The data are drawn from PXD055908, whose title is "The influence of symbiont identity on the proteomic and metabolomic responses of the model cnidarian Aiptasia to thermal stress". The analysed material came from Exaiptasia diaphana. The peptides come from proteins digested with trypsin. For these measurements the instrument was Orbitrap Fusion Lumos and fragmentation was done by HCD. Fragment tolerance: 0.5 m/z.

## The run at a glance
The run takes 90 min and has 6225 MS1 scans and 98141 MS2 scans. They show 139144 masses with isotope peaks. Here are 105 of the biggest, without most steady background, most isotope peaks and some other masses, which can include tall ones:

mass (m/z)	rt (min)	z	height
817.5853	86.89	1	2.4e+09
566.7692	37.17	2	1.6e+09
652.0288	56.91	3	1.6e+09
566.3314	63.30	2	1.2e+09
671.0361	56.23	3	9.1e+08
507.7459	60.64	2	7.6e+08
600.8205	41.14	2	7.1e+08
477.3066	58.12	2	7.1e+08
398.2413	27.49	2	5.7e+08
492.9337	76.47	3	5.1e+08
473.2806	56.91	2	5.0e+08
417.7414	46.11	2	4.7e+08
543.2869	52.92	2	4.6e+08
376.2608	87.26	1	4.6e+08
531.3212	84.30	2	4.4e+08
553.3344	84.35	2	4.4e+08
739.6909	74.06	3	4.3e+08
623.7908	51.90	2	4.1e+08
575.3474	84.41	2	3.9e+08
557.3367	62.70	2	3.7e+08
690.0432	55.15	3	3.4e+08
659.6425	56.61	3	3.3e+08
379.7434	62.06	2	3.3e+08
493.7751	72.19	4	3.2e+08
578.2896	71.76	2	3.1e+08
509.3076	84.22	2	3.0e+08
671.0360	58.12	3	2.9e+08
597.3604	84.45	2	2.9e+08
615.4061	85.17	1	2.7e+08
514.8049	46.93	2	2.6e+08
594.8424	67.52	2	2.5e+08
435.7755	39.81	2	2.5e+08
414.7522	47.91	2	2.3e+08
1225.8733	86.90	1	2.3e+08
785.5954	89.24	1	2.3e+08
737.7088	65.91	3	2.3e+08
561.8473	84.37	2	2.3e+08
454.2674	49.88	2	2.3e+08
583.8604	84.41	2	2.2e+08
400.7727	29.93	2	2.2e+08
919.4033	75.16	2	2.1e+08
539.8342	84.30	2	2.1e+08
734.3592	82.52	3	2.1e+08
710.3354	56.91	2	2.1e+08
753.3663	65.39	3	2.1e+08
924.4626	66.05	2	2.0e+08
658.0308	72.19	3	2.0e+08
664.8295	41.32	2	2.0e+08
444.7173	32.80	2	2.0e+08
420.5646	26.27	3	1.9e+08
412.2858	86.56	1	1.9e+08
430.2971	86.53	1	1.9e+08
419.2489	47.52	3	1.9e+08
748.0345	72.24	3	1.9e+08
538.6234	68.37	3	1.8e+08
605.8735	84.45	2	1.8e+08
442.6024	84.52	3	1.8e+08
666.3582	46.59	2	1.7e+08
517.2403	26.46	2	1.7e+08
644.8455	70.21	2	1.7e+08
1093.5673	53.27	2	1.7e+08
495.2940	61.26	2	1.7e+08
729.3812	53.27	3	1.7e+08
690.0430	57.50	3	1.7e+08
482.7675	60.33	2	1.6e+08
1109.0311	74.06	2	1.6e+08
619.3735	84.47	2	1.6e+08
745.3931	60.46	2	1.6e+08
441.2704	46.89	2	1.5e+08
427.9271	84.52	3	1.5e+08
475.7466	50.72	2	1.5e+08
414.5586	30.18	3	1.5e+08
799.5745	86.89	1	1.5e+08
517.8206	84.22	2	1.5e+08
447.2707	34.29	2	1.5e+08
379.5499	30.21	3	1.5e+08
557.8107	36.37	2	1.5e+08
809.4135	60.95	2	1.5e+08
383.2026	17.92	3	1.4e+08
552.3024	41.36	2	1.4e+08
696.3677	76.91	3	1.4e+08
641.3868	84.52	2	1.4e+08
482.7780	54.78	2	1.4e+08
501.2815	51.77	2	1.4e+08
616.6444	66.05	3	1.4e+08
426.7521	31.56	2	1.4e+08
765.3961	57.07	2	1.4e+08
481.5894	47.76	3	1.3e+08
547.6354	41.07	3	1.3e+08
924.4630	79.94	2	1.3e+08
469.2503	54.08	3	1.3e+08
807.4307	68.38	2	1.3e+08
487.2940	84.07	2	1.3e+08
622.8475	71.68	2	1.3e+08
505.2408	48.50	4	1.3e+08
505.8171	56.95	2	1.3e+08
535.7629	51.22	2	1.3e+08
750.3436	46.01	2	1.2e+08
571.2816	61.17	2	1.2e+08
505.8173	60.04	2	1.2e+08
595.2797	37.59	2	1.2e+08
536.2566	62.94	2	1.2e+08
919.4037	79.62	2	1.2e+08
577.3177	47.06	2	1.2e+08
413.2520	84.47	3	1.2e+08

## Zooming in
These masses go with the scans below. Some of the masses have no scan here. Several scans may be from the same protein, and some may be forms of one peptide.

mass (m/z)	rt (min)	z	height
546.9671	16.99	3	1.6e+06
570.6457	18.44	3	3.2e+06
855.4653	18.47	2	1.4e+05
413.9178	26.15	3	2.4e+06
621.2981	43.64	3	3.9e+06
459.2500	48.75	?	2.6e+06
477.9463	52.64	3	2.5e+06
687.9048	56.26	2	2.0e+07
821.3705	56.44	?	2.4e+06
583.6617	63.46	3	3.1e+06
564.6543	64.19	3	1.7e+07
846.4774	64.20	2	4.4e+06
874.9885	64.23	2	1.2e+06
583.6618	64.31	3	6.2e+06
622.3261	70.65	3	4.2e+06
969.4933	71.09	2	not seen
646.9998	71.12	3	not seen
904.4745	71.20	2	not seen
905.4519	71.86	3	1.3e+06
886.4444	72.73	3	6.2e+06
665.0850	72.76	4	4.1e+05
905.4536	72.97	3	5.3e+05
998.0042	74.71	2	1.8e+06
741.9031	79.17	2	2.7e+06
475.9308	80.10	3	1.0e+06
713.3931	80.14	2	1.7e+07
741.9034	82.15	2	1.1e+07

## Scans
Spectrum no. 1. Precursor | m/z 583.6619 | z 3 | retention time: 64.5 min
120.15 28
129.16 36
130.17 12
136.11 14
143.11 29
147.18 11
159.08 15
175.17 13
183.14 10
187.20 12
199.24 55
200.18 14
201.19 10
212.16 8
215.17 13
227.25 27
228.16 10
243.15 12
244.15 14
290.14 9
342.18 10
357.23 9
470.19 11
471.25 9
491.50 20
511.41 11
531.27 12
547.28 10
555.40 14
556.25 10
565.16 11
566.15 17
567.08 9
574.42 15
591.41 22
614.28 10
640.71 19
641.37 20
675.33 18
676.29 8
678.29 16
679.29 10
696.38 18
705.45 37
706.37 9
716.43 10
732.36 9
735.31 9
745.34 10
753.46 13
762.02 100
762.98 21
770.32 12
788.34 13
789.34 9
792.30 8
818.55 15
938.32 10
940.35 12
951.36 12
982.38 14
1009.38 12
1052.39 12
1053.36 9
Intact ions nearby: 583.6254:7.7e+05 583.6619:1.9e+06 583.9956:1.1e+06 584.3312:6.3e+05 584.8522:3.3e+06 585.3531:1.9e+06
Plausible peptides:
* LILEVAQH(cam)LGENTVR, 0.70
From: ATP synthase subunit beta (A0A913WY50), if the peptide is right
Peak assignments:
175.17 → y1
675.33 → y6
788.34 → y7
982.38 → y8
591.41 → y10++
640.71 → y11++
705.45 → y12++
762.02 → y13++
818.55 → y14++
227.25 → b2
357.23 → y3-H2O
199.24 → a2
676.29 → y6 isotope
789.34 → y7 isotope

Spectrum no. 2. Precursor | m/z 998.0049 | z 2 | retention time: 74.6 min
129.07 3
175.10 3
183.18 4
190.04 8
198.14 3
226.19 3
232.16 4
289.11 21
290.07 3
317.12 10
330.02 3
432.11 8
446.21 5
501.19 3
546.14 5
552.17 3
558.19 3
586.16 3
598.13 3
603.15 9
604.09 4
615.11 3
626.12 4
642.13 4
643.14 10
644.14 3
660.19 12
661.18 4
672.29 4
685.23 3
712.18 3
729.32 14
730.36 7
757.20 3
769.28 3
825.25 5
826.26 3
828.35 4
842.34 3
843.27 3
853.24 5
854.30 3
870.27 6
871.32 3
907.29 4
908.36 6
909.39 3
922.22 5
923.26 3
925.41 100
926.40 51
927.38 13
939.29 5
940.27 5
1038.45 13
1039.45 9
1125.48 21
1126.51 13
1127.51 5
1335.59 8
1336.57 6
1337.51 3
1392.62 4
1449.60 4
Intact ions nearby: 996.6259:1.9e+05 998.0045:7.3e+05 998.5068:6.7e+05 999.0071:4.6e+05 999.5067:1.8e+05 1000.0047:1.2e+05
Plausible peptides:
* (cam)-C(cam)VDNGGPISIPVGPETLGR, 0.70
From: ATP synthase subunit beta (A0A913WY50), if the peptide is right
Peak assignments:
175.10 → y1
232.16 → y2
446.21 → y4
672.29 → y6
729.32 → y7
828.35 → y8
925.41 → y9
1038.45 → y10
1125.48 → y11
1335.59 → y13
317.12 → b2
432.11 → b3
546.14 → b4
603.15 → b5
660.19 → b6
757.20 → b7
870.27 → b8
558.19 → y5-NH3
908.36 → y9-NH3
586.16 → b5-NH3
642.13 → b6-H2O
643.14 → b6-NH3
853.24 → b8-NH3
939.29 → b9-H2O
190.04 → a1
289.11 → a2
842.34 → a8
604.09 → b5 isotope
644.14 → b6-NH3 isotope
661.18 → b6 isotope
730.36 → y7 isotope
854.30 → b8-NH3 isotope
871.32 → b8 isotope
909.39 → y9-NH3 isotope
926.40 → y9 isotope
1039.45 → y10 isotope
1126.51 → y11 isotope
1336.57 → y13 isotope

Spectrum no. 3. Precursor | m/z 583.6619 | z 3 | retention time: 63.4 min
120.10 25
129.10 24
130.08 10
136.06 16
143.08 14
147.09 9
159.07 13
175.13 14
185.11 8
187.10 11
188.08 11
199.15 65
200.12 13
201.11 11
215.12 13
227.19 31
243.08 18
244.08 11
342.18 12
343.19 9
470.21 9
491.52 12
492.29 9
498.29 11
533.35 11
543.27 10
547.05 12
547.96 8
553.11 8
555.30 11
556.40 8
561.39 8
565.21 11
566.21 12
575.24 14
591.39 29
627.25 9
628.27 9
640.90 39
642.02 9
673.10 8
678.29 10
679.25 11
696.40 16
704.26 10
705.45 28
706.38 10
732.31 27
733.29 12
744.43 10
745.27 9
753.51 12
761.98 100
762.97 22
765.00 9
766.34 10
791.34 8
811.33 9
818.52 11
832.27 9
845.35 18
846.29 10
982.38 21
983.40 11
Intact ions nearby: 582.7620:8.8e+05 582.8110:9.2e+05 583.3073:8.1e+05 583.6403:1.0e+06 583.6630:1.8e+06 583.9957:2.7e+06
Plausible peptides:
* LILEVAQHLGE(cam)NTVR, 0.70
From: ATP synthase subunit beta (A0A913WY50), if the peptide is right
Peak assignments:
175.13 → y1
732.31 → y6
845.35 → y7
982.38 → y8
591.39 → y10++
640.90 → y11++
705.45 → y12++
761.98 → y13++
818.52 → y14++
227.19 → b2
199.15 → a2
733.29 → y6 isotope
846.29 → y7 isotope
983.40 → y8 isotope

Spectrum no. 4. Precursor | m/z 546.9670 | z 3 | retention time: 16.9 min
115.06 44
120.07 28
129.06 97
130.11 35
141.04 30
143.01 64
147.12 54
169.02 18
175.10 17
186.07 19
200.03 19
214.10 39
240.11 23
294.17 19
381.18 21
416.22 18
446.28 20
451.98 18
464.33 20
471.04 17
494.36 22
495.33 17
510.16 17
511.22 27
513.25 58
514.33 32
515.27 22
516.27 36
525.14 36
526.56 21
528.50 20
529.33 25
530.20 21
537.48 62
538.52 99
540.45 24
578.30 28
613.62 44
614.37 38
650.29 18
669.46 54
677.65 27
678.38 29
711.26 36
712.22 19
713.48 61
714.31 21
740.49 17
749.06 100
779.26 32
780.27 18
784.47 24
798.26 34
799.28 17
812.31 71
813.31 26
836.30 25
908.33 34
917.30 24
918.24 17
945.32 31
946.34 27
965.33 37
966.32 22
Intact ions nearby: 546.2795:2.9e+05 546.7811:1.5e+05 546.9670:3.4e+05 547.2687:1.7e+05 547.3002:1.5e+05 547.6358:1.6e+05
Plausible peptides:
* AAAAQASQKPTTPPATK, 0.99
From: ATP synthase subunit beta (A0A913WY50)
Peak assignments:
147.12 → y1
416.22 → y4
513.25 → y5
812.31 → y8
471.04 → y9++
578.30 → y11++
613.62 → y12++
713.48 → y14++
749.06 → y15++
784.47 → y16++
143.01 → b2
214.10 → b3
129.06 → y1-H2O
115.06 → a2
186.07 → a3
813.31 → y8 isotope

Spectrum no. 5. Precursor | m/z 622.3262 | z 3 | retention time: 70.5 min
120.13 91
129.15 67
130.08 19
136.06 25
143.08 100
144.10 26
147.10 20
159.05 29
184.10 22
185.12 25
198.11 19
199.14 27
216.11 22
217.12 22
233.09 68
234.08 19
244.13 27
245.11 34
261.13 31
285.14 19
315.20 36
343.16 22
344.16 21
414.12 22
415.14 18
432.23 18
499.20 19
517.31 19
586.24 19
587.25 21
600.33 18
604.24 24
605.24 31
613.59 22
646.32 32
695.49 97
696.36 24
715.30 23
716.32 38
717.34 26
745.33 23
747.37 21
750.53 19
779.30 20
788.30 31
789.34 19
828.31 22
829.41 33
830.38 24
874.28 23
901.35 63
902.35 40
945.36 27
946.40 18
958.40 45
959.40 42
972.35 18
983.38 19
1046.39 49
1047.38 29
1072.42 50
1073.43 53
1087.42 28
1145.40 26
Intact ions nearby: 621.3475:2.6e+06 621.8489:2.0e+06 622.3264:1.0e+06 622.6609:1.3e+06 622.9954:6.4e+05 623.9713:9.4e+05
Plausible peptides:
* FLSQPFVTAEVFTGH(cam)K, 0.70
From: ATP synthase subunit beta (A0A913WY50), if the peptide is right
Peak assignments:
147.10 → y1
499.20 → y4
646.32 → y5
745.33 → y6
874.28 → y7
945.36 → y8
1046.39 → y9
1145.40 → y10
695.49 → y12++
261.13 → b2
129.15 → y1-H2O
750.53 → y13-H2O++
233.09 → a2
120.13 → imm(F)
946.40 → y8 isotope
1047.38 → y9 isotope

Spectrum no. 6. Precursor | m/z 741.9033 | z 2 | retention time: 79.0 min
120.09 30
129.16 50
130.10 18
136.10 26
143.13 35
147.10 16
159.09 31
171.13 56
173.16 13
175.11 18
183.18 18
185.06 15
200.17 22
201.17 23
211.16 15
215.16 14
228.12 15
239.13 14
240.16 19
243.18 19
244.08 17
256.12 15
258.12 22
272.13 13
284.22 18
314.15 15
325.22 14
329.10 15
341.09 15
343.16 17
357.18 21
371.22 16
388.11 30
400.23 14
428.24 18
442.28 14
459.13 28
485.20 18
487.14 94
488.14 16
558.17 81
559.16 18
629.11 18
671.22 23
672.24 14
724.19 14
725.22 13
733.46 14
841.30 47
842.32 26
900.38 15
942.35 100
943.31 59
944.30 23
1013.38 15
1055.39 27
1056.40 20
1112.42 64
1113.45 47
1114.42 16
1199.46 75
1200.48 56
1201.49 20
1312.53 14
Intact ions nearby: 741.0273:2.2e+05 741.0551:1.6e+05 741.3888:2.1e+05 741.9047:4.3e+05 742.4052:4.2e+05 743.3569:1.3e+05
Plausible peptides:
* VALSGLTVAE(cam)YFR, 0.90
From: ATP synthase subunit beta (A0A913WY50)
Peak assignments:
175.11 → y1
485.20 → y3
671.22 → y4
841.30 → y6
942.35 → y7
1055.39 → y8
1112.42 → y9
1199.46 → y10
1312.53 → y11
171.13 → b2
284.22 → b3
371.22 → b4
428.24 → b5
724.19 → y5-H2O
143.13 → a2
256.12 → a3
343.16 → a4
400.23 → a5
120.09 → imm(F)
136.10 → imm(Y)
842.32 → y6 isotope
943.31 → y7 isotope
1056.40 → y8 isotope
1113.45 → y9 isotope
1200.48 → y10 isotope

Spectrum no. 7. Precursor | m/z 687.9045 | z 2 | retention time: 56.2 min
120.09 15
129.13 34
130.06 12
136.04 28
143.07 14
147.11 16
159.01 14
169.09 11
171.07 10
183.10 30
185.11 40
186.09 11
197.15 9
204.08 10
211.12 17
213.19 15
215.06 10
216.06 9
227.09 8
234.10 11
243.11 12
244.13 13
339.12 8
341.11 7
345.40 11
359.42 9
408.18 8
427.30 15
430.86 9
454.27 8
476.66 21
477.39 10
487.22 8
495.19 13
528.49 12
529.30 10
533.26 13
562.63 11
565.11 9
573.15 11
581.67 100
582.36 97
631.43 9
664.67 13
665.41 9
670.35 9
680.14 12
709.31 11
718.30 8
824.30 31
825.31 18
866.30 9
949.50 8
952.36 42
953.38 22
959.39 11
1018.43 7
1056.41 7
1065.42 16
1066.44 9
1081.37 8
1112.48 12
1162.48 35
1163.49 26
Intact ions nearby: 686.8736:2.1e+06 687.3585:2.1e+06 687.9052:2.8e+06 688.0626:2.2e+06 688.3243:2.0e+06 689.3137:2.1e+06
Plausible peptides:
* LVPLKDTISGFGK, 0.99
From: ATP synthase subunit beta (A0A913WY50)
Peak assignments:
147.11 → y1
204.08 → y2
408.18 → y4
495.19 → y5
709.31 → y7
824.30 → y8
952.36 → y9
476.66 → y9++
1065.42 → y10
1162.48 → y11
581.67 → y11++
631.43 → y12++
213.19 → b2
129.13 → y1-H2O
949.50 → b9-H2O
185.11 → a2
533.26 → b5-H2O or y10++
120.09 → imm(F)
825.31 → y8 isotope
953.38 → y9 isotope
1066.44 → y10 isotope
1163.49 → y11 isotope

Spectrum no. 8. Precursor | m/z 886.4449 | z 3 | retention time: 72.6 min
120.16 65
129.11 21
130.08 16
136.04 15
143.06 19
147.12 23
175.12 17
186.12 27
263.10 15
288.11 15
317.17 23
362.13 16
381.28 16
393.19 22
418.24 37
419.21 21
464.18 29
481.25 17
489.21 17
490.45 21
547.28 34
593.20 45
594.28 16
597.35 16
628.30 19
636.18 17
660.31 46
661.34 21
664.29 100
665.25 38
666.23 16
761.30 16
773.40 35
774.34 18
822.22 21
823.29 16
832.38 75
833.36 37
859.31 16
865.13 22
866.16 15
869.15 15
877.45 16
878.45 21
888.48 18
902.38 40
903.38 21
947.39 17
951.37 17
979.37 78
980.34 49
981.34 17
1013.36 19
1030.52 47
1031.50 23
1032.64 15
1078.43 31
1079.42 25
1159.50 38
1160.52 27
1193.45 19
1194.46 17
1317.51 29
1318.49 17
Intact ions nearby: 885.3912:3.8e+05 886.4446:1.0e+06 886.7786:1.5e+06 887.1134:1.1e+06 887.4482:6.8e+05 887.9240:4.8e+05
Plausible peptides:
* AAIHAEAPAFVDM(ox)GTEQEILETGIK, 0.99
From: ATP synthase subunit beta (A0A913WY50)
Peak assignments:
147.12 → y1
317.17 → y3
418.24 → y4
547.28 → y5
660.31 → y6
773.40 → y7
902.38 → y8
1030.52 → y9
1159.50 → y10
1317.51 → y12
143.06 → b2
393.19 → b4
464.18 → b5
593.20 → b6
664.29 → b7
761.30 → b8
381.28 → b8++
832.38 → b9
979.37 → b10
490.45 → b10++
1078.43 → b11
1193.45 → b12
597.35 → b12++
878.45 → b17++
120.16 → imm(F)
594.28 → b6 isotope
661.34 → y6 isotope
665.25 → b7 isotope
774.34 → y7 isotope
833.36 → b9 isotope
903.38 → y8 isotope
980.34 → b10 isotope
1031.50 → y9 isotope
1079.42 → b11 isotope
1160.52 → y10 isotope
1194.46 → b12 isotope
1318.49 → y12 isotope

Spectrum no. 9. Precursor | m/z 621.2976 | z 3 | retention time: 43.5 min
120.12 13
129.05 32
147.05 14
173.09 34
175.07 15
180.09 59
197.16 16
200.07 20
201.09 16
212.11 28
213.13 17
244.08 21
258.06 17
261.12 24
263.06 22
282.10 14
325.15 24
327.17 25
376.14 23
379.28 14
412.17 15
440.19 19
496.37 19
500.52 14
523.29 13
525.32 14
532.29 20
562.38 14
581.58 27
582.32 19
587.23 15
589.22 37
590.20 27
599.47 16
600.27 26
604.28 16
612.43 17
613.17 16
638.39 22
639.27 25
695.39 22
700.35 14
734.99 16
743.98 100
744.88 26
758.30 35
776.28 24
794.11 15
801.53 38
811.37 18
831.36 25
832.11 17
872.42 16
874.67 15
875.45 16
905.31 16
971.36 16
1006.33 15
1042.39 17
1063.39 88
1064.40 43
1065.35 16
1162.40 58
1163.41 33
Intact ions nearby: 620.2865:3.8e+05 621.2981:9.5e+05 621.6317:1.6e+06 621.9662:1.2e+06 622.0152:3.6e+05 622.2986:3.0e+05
Plausible peptides:
* IM(ox)DPNIVGTEHYETAR, 0.99
From: ATP synthase subunit beta (A0A913WY50)
Peak assignments:
175.07 → y1
639.27 → y5
776.28 → y6
905.31 → y7
1006.33 → y8
1063.39 → y9
532.29 → y9++
1162.40 → y10
581.58 → y10++
638.39 → y11++
695.39 → y12++
743.98 → y13++
801.53 → y14++
261.12 → b2
376.14 → b3
587.23 → b5
700.35 → b6
612.43 → b11++
758.30 → b13++
523.29 → y9-H2O++
734.99 → y13-H2O++
1064.40 → y9 isotope
1163.41 → y10 isotope

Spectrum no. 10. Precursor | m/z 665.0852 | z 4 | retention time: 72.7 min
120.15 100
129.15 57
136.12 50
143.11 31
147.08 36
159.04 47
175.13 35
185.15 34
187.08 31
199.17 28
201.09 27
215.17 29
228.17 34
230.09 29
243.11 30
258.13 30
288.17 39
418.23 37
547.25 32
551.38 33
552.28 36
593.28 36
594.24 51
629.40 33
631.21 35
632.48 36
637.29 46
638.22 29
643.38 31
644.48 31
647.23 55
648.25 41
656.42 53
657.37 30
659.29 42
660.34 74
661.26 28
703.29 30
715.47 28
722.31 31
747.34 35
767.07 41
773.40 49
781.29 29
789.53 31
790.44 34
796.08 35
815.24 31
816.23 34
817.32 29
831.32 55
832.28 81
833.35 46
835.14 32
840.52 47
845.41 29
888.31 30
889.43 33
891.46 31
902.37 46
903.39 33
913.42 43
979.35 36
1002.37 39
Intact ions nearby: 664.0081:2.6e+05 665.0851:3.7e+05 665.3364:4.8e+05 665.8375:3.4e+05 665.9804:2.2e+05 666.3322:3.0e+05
The same neutral mass as scan 8, at another charge and at about the same time. Recurring here: scan 8's b9, b10, y1, y4, y5, y6, y7 and y8.
Plausible peptides:
* AAIHAEAPAFVDM(ox)GTEQEILETGIK, 0.99
From: ATP synthase subunit beta (A0A913WY50)
Peak assignments:
147.08 → y1
418.23 → y4
547.25 → y5
660.34 → y6
773.40 → y7
902.37 → y8
659.29 → y12++
790.44 → y14++
913.42 → y16++
143.11 → b2
593.28 → b6
832.28 → b9
979.35 → b10
243.11 → y2-NH3
781.29 → y14-H2O++
228.17 → a3
120.15 → imm(F)
661.26 → y6 isotope
833.35 → b9 isotope
903.39 → y8 isotope

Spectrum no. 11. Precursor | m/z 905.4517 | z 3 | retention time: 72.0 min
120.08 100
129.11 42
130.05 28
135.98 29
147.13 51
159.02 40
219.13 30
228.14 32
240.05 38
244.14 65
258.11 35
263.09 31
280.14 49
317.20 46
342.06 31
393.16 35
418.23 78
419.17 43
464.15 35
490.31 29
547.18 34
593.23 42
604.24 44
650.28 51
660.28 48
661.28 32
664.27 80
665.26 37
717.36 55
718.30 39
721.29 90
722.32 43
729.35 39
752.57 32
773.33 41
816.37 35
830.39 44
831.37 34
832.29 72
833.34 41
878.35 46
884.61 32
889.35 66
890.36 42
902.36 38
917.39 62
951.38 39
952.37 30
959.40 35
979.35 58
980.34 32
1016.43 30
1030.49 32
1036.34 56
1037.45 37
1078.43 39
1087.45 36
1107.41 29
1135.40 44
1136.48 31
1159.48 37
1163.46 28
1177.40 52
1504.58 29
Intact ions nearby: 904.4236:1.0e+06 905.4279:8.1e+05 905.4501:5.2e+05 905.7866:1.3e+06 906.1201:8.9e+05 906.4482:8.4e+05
Plausible peptides:
* AAIHAEAPAFVD(cam)M(ox)GTEQEILETGIK, 0.35
* AAIHAEAPAFVDM(ox)GTE(cam)QEILETGIK, 0.15
* AAIHAE(cam)APAFVDM(ox)GTEQEILETGIK, 0.05
* AAIHAEAPAFVDM(ox)GTEQEILE(cam)TGIK, 0.05
The fragments leave the site open.
From: ATP synthase subunit beta (A0A913WY50), if the peptide is right
Peak assignments, taking the likeliest candidate:
147.13 → y1
317.20 → y3
418.23 → y4
547.18 → y5
660.28 → y6
773.33 → y7
902.36 → y8
1030.49 → y9
1159.48 → y10
393.16 → b4
464.15 → b5
593.23 → b6
664.27 → b7
832.29 → b9
979.35 → b10
490.31 → b10++
1078.43 → b11
228.14 → a3
120.08 → imm(F)
665.26 → b7 isotope
833.34 → b9 isotope
980.34 → b10 isotope

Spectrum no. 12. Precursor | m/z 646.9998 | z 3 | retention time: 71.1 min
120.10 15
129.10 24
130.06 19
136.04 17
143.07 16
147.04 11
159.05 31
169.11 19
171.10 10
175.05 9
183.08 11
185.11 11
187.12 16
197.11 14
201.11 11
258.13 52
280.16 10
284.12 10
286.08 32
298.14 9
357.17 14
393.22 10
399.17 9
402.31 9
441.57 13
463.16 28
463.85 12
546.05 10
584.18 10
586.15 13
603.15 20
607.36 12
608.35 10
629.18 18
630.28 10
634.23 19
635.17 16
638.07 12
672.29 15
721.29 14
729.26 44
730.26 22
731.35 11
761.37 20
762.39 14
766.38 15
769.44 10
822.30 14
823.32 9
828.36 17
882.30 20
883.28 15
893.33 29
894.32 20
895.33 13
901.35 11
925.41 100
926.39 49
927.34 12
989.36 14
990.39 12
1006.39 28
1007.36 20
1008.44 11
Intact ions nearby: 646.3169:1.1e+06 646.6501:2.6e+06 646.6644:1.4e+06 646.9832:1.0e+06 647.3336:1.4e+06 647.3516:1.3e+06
Plausible peptides:
* C(cam)VDNGGPISIPVGPETLGR isolated at M+1, 0.90
From: ATP synthase subunit beta (A0A913WY50)
Peak assignments:
175.05 → y1
672.29 → y6
729.26 → y7
828.36 → y8
925.41 → y9
463.16 → y9++
546.05 → b5
603.15 → b6
586.15 → b6-NH3
882.30 → b18++ or b9-H2O
730.26 → y7 isotope
926.39 → y9 isotope

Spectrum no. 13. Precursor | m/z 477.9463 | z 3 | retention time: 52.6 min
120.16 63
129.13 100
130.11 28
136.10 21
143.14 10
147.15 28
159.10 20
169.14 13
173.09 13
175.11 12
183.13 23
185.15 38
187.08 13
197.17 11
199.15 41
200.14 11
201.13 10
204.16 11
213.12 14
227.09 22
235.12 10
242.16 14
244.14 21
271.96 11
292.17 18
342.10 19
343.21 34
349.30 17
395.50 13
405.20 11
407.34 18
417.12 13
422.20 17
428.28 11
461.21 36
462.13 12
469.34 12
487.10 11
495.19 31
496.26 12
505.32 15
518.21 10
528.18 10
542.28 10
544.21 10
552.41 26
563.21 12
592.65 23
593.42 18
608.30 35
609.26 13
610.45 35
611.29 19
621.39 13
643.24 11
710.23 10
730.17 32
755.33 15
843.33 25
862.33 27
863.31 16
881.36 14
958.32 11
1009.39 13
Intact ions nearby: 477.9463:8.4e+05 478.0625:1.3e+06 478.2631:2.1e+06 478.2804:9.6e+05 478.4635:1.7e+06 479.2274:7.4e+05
Against scan 7, the neutral mass is about 57.02 Da heavier. The peaks in common include that scan's b2, y1, y2 and y5. Moved by the same mass, divided by the ion's charge: that scan's y8 to 881.36, y9 to 1009.39, y9++ to 505.32, y11++ to 610.45.
Plausible peptides:
* LVPLKD(cam)TISGFGK, 0.70
From: ATP synthase subunit beta (A0A913WY50), if the peptide is right
Peak assignments:
147.15 → y1
204.16 → y2
495.19 → y5
608.30 → y6
881.36 → y8
1009.39 → y9
505.32 → y9++
610.45 → y11++
213.12 → b2
469.34 → b8++
643.24 → b12++
129.13 → y1-H2O
187.08 → y2-NH3
292.17 → b3-H2O
405.20 → b4-H2O
185.15 → a2
120.16 → imm(F)
496.26 → y5 isotope
609.26 → y6 isotope

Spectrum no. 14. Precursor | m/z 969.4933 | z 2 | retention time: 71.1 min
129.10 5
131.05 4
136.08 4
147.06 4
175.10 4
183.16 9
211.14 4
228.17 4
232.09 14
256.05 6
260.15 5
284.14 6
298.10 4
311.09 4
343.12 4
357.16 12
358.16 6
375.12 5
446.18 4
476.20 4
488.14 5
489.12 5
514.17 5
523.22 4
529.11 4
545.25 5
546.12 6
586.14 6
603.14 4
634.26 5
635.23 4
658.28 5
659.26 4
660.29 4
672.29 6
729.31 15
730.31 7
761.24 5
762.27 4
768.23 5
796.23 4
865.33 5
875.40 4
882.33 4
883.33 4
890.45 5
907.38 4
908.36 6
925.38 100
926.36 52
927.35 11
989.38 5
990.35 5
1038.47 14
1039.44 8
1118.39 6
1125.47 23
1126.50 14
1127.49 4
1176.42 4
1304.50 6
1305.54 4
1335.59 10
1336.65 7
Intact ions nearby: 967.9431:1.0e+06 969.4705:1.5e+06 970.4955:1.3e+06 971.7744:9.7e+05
Plausible peptides:
* C(cam)VDNGGPISIPVGPETLGR, 0.99
From: ATP synthase subunit beta (A0A913WY50)
Peak assignments:
175.10 → y1
232.09 → y2
446.18 → y4
729.31 → y7
925.38 → y9
1038.47 → y10
1125.47 → y11
1335.59 → y13
260.15 → b2
375.12 → b3
489.12 → b4
546.12 → b5
603.14 → b6
907.38 → y9-H2O
908.36 → y9-NH3
357.16 → b3-H2O
529.11 → b5-NH3
586.14 → b6-NH3
796.23 → b8-NH3
882.33 → b9-H2O
730.31 → y7 isotope
926.36 → y9 isotope
1039.44 → y10 isotope
1126.50 → y11 isotope
1336.65 → y13 isotope

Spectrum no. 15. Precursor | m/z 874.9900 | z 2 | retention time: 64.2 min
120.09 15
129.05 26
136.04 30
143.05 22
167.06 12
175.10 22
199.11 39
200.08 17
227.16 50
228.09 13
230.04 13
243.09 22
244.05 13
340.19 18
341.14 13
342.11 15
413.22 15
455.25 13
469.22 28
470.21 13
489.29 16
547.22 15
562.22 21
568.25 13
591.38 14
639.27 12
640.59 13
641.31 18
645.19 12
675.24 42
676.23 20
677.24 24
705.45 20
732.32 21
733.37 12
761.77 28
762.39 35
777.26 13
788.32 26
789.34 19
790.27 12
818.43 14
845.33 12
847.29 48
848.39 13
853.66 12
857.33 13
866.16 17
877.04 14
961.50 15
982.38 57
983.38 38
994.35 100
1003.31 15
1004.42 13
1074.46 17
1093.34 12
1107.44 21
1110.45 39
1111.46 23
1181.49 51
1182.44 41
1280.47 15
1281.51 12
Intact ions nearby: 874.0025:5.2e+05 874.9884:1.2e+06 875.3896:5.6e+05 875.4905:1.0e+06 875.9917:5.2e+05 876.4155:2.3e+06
Plausible peptides:
* LILEVAQH(cam)LGENTVR, 0.75
From: ATP synthase subunit beta (A0A913WY50), if the peptide is right
Peak assignments:
175.10 → y1
489.29 → y4
675.24 → y6
788.32 → y7
982.38 → y8
1110.45 → y9
1181.49 → y10
591.38 → y10++
1280.47 → y11
705.45 → y12++
762.39 → y13++
818.43 → y14++
227.16 → b2
340.19 → b3
469.22 → b4
568.25 → b5
639.27 → b6
961.50 → b8
1074.46 → b9
199.11 → a2
866.16 → prec-H2O++
676.23 → y6 isotope
983.38 → y8 isotope
1111.46 → y9 isotope
1182.44 → y10 isotope
1281.51 → y11 isotope

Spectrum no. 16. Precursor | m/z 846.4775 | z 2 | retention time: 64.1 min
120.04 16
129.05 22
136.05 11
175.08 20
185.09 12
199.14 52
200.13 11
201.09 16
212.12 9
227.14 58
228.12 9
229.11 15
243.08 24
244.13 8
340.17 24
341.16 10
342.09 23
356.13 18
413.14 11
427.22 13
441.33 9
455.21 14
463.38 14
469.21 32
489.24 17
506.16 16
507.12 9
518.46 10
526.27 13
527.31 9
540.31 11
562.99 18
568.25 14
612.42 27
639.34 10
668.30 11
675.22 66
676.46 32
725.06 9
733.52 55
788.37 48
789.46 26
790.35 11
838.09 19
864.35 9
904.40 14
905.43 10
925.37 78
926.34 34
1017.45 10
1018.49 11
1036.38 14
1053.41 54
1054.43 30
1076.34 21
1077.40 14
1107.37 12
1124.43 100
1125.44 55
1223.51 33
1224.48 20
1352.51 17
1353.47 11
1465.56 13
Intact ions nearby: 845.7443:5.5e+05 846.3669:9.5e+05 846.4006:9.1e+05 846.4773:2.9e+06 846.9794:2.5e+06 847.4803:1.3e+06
Plausible peptides:
* LILEVAQHLGENTVR, 0.99
From: ATP synthase subunit beta (A0A913WY50)
Peak assignments:
175.08 → y1
489.24 → y4
675.22 → y6
788.37 → y7
925.37 → y8
463.38 → y8++
1053.41 → y9
1124.43 → y10
562.99 → y10++
1223.51 → y11
612.42 → y11++
1352.51 → y12
1465.56 → y13
733.52 → y13++
227.14 → b2
340.17 → b3
469.21 → b4
568.25 → b5
639.34 → b6
904.40 → b8
1017.45 → b9
1036.38 → y9-NH3
199.14 → a2
540.31 → a5
789.46 → y7 isotope
905.43 → b8 isotope
926.34 → y8 isotope
1054.43 → y9 isotope
1125.44 → y10 isotope
1224.48 → y11 isotope
1353.47 → y12 isotope

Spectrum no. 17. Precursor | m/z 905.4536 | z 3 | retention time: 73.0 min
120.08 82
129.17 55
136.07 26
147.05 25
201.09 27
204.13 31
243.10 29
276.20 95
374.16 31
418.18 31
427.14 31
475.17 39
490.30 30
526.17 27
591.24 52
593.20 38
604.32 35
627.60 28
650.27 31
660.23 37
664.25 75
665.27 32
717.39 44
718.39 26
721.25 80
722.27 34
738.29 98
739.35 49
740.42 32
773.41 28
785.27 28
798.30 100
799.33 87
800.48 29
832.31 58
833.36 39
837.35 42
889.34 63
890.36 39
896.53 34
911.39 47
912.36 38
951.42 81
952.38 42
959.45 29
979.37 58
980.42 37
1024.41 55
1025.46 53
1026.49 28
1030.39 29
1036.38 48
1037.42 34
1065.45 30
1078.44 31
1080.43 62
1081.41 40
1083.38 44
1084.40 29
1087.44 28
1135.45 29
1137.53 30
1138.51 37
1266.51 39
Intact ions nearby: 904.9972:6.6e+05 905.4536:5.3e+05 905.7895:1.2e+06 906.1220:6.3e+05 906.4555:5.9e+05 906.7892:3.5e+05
Plausible peptides:
* AAIHAEAPAFVDM(ox)GTEQEILE(cam)TGIK, 0.35
* AAIHAEAPAFVDM(ox)GTEQE(cam)ILETGIK, 0.20
The fragments leave the site open.
From: ATP synthase subunit beta (A0A913WY50), if the peptide is right
Peak assignments, taking the likeliest candidate:
147.05 → y1
418.18 → y4
604.32 → y5
717.39 → y6
959.45 → y8
1087.44 → y9
593.20 → b6
664.25 → b7
832.31 → b9
979.37 → b10
490.30 → b10++
1078.44 → b11
243.10 → y2-NH3
120.08 → imm(F)
665.27 → b7 isotope
718.39 → y6 isotope
833.36 → b9 isotope
980.42 → b10 isotope

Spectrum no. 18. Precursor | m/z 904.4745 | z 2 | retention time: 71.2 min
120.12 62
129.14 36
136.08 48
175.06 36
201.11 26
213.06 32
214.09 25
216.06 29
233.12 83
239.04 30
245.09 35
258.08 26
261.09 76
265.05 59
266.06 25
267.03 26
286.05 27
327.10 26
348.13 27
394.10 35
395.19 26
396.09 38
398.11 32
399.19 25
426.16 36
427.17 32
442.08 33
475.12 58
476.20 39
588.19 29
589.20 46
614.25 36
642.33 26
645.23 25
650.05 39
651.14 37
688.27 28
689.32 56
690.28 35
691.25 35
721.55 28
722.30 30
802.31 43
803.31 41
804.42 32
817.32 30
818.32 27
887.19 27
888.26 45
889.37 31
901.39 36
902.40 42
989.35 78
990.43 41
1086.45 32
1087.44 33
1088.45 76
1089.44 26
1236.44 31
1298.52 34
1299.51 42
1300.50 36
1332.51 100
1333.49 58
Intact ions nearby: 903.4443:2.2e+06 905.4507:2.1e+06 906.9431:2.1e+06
Plausible peptides:
* FLSQPFVTAEVFTGHK, 0.99
From: ATP synthase subunit beta (A0A913WY50)
Peak assignments:
442.08 → y4
589.20 → y5
688.27 → y6
817.32 → y7
888.26 → y8
989.35 → y9
1088.45 → y10
1332.51 → y12
261.09 → b2
348.13 → b3
267.03 → y2-NH3
802.31 → b7-NH3
902.40 → b8-H2O
233.12 → a2
889.37 → y8 isotope
990.43 → y9 isotope
1089.44 → y10 isotope
1333.49 → y12 isotope

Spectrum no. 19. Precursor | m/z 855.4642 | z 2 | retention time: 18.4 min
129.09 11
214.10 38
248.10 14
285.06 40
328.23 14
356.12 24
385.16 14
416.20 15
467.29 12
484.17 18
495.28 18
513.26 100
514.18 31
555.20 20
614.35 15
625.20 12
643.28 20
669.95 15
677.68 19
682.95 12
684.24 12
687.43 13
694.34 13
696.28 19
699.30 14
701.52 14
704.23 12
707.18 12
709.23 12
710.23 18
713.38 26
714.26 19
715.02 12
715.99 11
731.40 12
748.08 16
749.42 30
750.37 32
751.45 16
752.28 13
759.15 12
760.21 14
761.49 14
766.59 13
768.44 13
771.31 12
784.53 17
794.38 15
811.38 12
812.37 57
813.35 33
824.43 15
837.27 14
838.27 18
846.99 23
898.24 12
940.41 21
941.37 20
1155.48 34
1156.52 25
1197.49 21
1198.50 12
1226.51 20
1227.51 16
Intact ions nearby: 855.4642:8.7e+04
Compared with scan 4, the neutral mass is about 71.03 Da heavier. The peaks in common include that scan's b3, y4, y5, y8, y14++ and y16++.
Plausible peptides:
* AAAAAQASQKPTTPPATK, 0.99
From: ATP synthase subunit beta (A0A913WY50)
Peak assignments:
248.10 → y2
416.20 → y4
513.26 → y5
614.35 → y6
812.37 → y8
940.41 → y9
1155.48 → y11
1226.51 → y12
713.38 → y14++
784.53 → y16++
214.10 → b3
285.06 → b4
356.12 → b5
484.17 → b6
555.20 → b7
898.24 → b10
1197.49 → b13
129.09 → y1-H2O
794.38 → y8-H2O
625.20 → b8-NH3
514.18 → y5 isotope
813.35 → y8 isotope
1156.52 → y11 isotope
1198.50 → b13 isotope
1227.51 → y12 isotope

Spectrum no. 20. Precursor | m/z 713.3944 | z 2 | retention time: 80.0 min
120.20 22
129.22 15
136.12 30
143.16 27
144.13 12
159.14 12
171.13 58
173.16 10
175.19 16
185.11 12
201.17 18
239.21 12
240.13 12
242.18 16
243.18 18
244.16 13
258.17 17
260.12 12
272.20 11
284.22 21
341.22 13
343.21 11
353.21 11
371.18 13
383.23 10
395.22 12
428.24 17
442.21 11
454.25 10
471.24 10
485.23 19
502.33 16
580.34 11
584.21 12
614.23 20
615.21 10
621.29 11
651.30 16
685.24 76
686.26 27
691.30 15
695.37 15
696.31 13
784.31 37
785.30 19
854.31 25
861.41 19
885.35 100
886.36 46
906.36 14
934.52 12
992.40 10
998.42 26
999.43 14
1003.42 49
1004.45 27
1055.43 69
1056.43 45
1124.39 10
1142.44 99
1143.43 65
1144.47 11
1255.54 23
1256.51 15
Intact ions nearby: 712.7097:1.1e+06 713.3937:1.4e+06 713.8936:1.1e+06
Compared with scan 6, the neutral mass is about 57.02 Da lighter. The peaks in common include scan 6's b2, b3, b4, b5, y1 and y3. Moved by the same mass: that scan's y4 to 614.23, y6 to 784.31, y7 to 885.35, y8 to 998.42, y9 to 1055.43.
Plausible peptides:
* VALSGLTVAEYFR, 0.99
From: ATP synthase subunit beta (A0A913WY50)
Peak assignments:
175.19 → y1
485.23 → y3
614.23 → y4
685.24 → y5
784.31 → y6
885.35 → y7
998.42 → y8
1055.43 → y9
1142.44 → y10
1255.54 → y11
171.13 → b2
284.22 → b3
371.18 → b4
428.24 → b5
353.21 → b4-H2O
343.21 → a4
136.12 → imm(Y)
615.21 → y4 isotope
686.26 → y5 isotope
785.30 → y6 isotope
886.36 → y7 isotope
999.43 → y8 isotope
1056.43 → y9 isotope
1143.43 → y10 isotope
1256.51 → y11 isotope

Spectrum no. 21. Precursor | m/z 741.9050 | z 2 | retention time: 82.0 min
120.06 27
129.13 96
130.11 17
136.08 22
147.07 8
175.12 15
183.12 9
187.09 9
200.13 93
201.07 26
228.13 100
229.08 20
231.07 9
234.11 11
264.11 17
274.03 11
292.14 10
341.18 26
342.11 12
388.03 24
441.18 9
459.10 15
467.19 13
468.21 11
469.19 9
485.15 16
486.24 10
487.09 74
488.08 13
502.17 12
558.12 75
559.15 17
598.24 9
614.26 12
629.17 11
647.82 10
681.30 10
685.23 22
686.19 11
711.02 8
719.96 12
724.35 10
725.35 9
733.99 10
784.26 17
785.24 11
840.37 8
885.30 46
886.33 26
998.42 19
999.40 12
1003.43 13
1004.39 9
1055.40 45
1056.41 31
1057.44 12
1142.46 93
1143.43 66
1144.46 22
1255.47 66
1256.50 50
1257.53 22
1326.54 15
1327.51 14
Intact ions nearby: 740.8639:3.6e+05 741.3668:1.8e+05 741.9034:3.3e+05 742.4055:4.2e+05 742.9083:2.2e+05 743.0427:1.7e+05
Compared with scan 20, this peptide measures about 57.02 Da heavier. Recurring here: that scan's y1, y4, y5, y6, y7, y9, y10 and y11. Moved by the same mass: scan 20's b2 to 228.13, b3 to 341.18.
Plausible peptides:
* (cam)-VALSGLTVAEYFR, 0.80
From: ATP synthase subunit beta (A0A913WY50), if the peptide is right
Peak assignments:
175.12 → y1
614.26 → y4
685.23 → y5
784.26 → y6
885.30 → y7
1055.40 → y9
1142.46 → y10
1255.47 → y11
1326.54 → y12
228.13 → b2
341.18 → b3
598.24 → b6
467.19 → b5-H2O
681.30 → b7-H2O
129.13 → a1
200.13 → a2
485.15 → y3 or b5
998.42 → y8 or b10
120.06 → imm(F)
136.08 → imm(Y)
686.19 → y5 isotope
785.24 → y6 isotope
886.33 → y7 isotope
1056.41 → y9 isotope
1143.43 → y10 isotope
1256.50 → y11 isotope
1327.51 → y12 isotope

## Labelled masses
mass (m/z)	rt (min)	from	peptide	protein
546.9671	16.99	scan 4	AAAAQASQKPTTPPATK	ATP synthase subunit beta (A0A913WY50)
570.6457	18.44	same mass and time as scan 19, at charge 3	AAAAAQASQKPTTPPATK	ATP synthase subunit beta (A0A913WY50)
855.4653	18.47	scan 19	AAAAAQASQKPTTPPATK	ATP synthase subunit beta (A0A913WY50)
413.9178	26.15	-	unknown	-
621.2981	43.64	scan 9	IM(ox)DPNIVGTEHYETAR	ATP synthase subunit beta (A0A913WY50)
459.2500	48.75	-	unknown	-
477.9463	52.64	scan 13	LVPLKD(cam)TISGFGK (uncertain)	ATP synthase subunit beta (A0A913WY50), if the peptide is right
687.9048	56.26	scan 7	LVPLKDTISGFGK	ATP synthase subunit beta (A0A913WY50)
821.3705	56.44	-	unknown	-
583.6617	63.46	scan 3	LILEVAQHLGE(cam)NTVR (uncertain)	ATP synthase subunit beta (A0A913WY50), if the peptide is right
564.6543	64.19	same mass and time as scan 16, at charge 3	LILEVAQHLGENTVR	ATP synthase subunit beta (A0A913WY50)
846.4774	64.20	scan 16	LILEVAQHLGENTVR	ATP synthase subunit beta (A0A913WY50)
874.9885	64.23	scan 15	LILEVAQH(cam)LGENTVR (uncertain)	ATP synthase subunit beta (A0A913WY50), if the peptide is right
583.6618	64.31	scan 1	LILEVAQH(cam)LGENTVR (uncertain)	ATP synthase subunit beta (A0A913WY50), if the peptide is right
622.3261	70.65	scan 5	FLSQPFVTAEVFTGH(cam)K (uncertain)	ATP synthase subunit beta (A0A913WY50), if the peptide is right
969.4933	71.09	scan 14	C(cam)VDNGGPISIPVGPETLGR	ATP synthase subunit beta (A0A913WY50)
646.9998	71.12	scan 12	C(cam)VDNGGPISIPVGPETLGR isolated at M+1	ATP synthase subunit beta (A0A913WY50)
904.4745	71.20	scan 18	FLSQPFVTAEVFTGHK	ATP synthase subunit beta (A0A913WY50)
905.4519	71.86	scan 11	AAIHAEAPAFVD(cam)M(ox)GTEQEILETGIK (only a guess)	ATP synthase subunit beta (A0A913WY50), if the peptide is right
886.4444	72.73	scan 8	AAIHAEAPAFVDM(ox)GTEQEILETGIK	ATP synthase subunit beta (A0A913WY50)
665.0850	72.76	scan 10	AAIHAEAPAFVDM(ox)GTEQEILETGIK	ATP synthase subunit beta (A0A913WY50)
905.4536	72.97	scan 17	AAIHAEAPAFVDM(ox)GTEQEILE(cam)TGIK (only a guess)	ATP synthase subunit beta (A0A913WY50), if the peptide is right
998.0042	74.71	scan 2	(cam)-C(cam)VDNGGPISIPVGPETLGR (uncertain)	ATP synthase subunit beta (A0A913WY50), if the peptide is right
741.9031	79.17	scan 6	VALSGLTVAE(cam)YFR	ATP synthase subunit beta (A0A913WY50)
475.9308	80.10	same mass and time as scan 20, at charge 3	VALSGLTVAEYFR	ATP synthase subunit beta (A0A913WY50)
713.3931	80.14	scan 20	VALSGLTVAEYFR	ATP synthase subunit beta (A0A913WY50)
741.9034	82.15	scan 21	(cam)-VALSGLTVAEYFR (uncertain)	ATP synthase subunit beta (A0A913WY50), if the peptide is right

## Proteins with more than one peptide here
- Scans 4, 6, 7, 8, 9, 10, 12, 14, 16, 18, 19 and 20: 9 peptides of ATP synthase subunit beta (A0A913WY50). These scans cover residues 51-68, 107-121, 137-155, 176-200, 294-306, 419-434, 475-490 and 493-505 of its 540 residues. Scans 1, 2, 3, 5, 11, 13, 15, 17 and 21 may belong here too.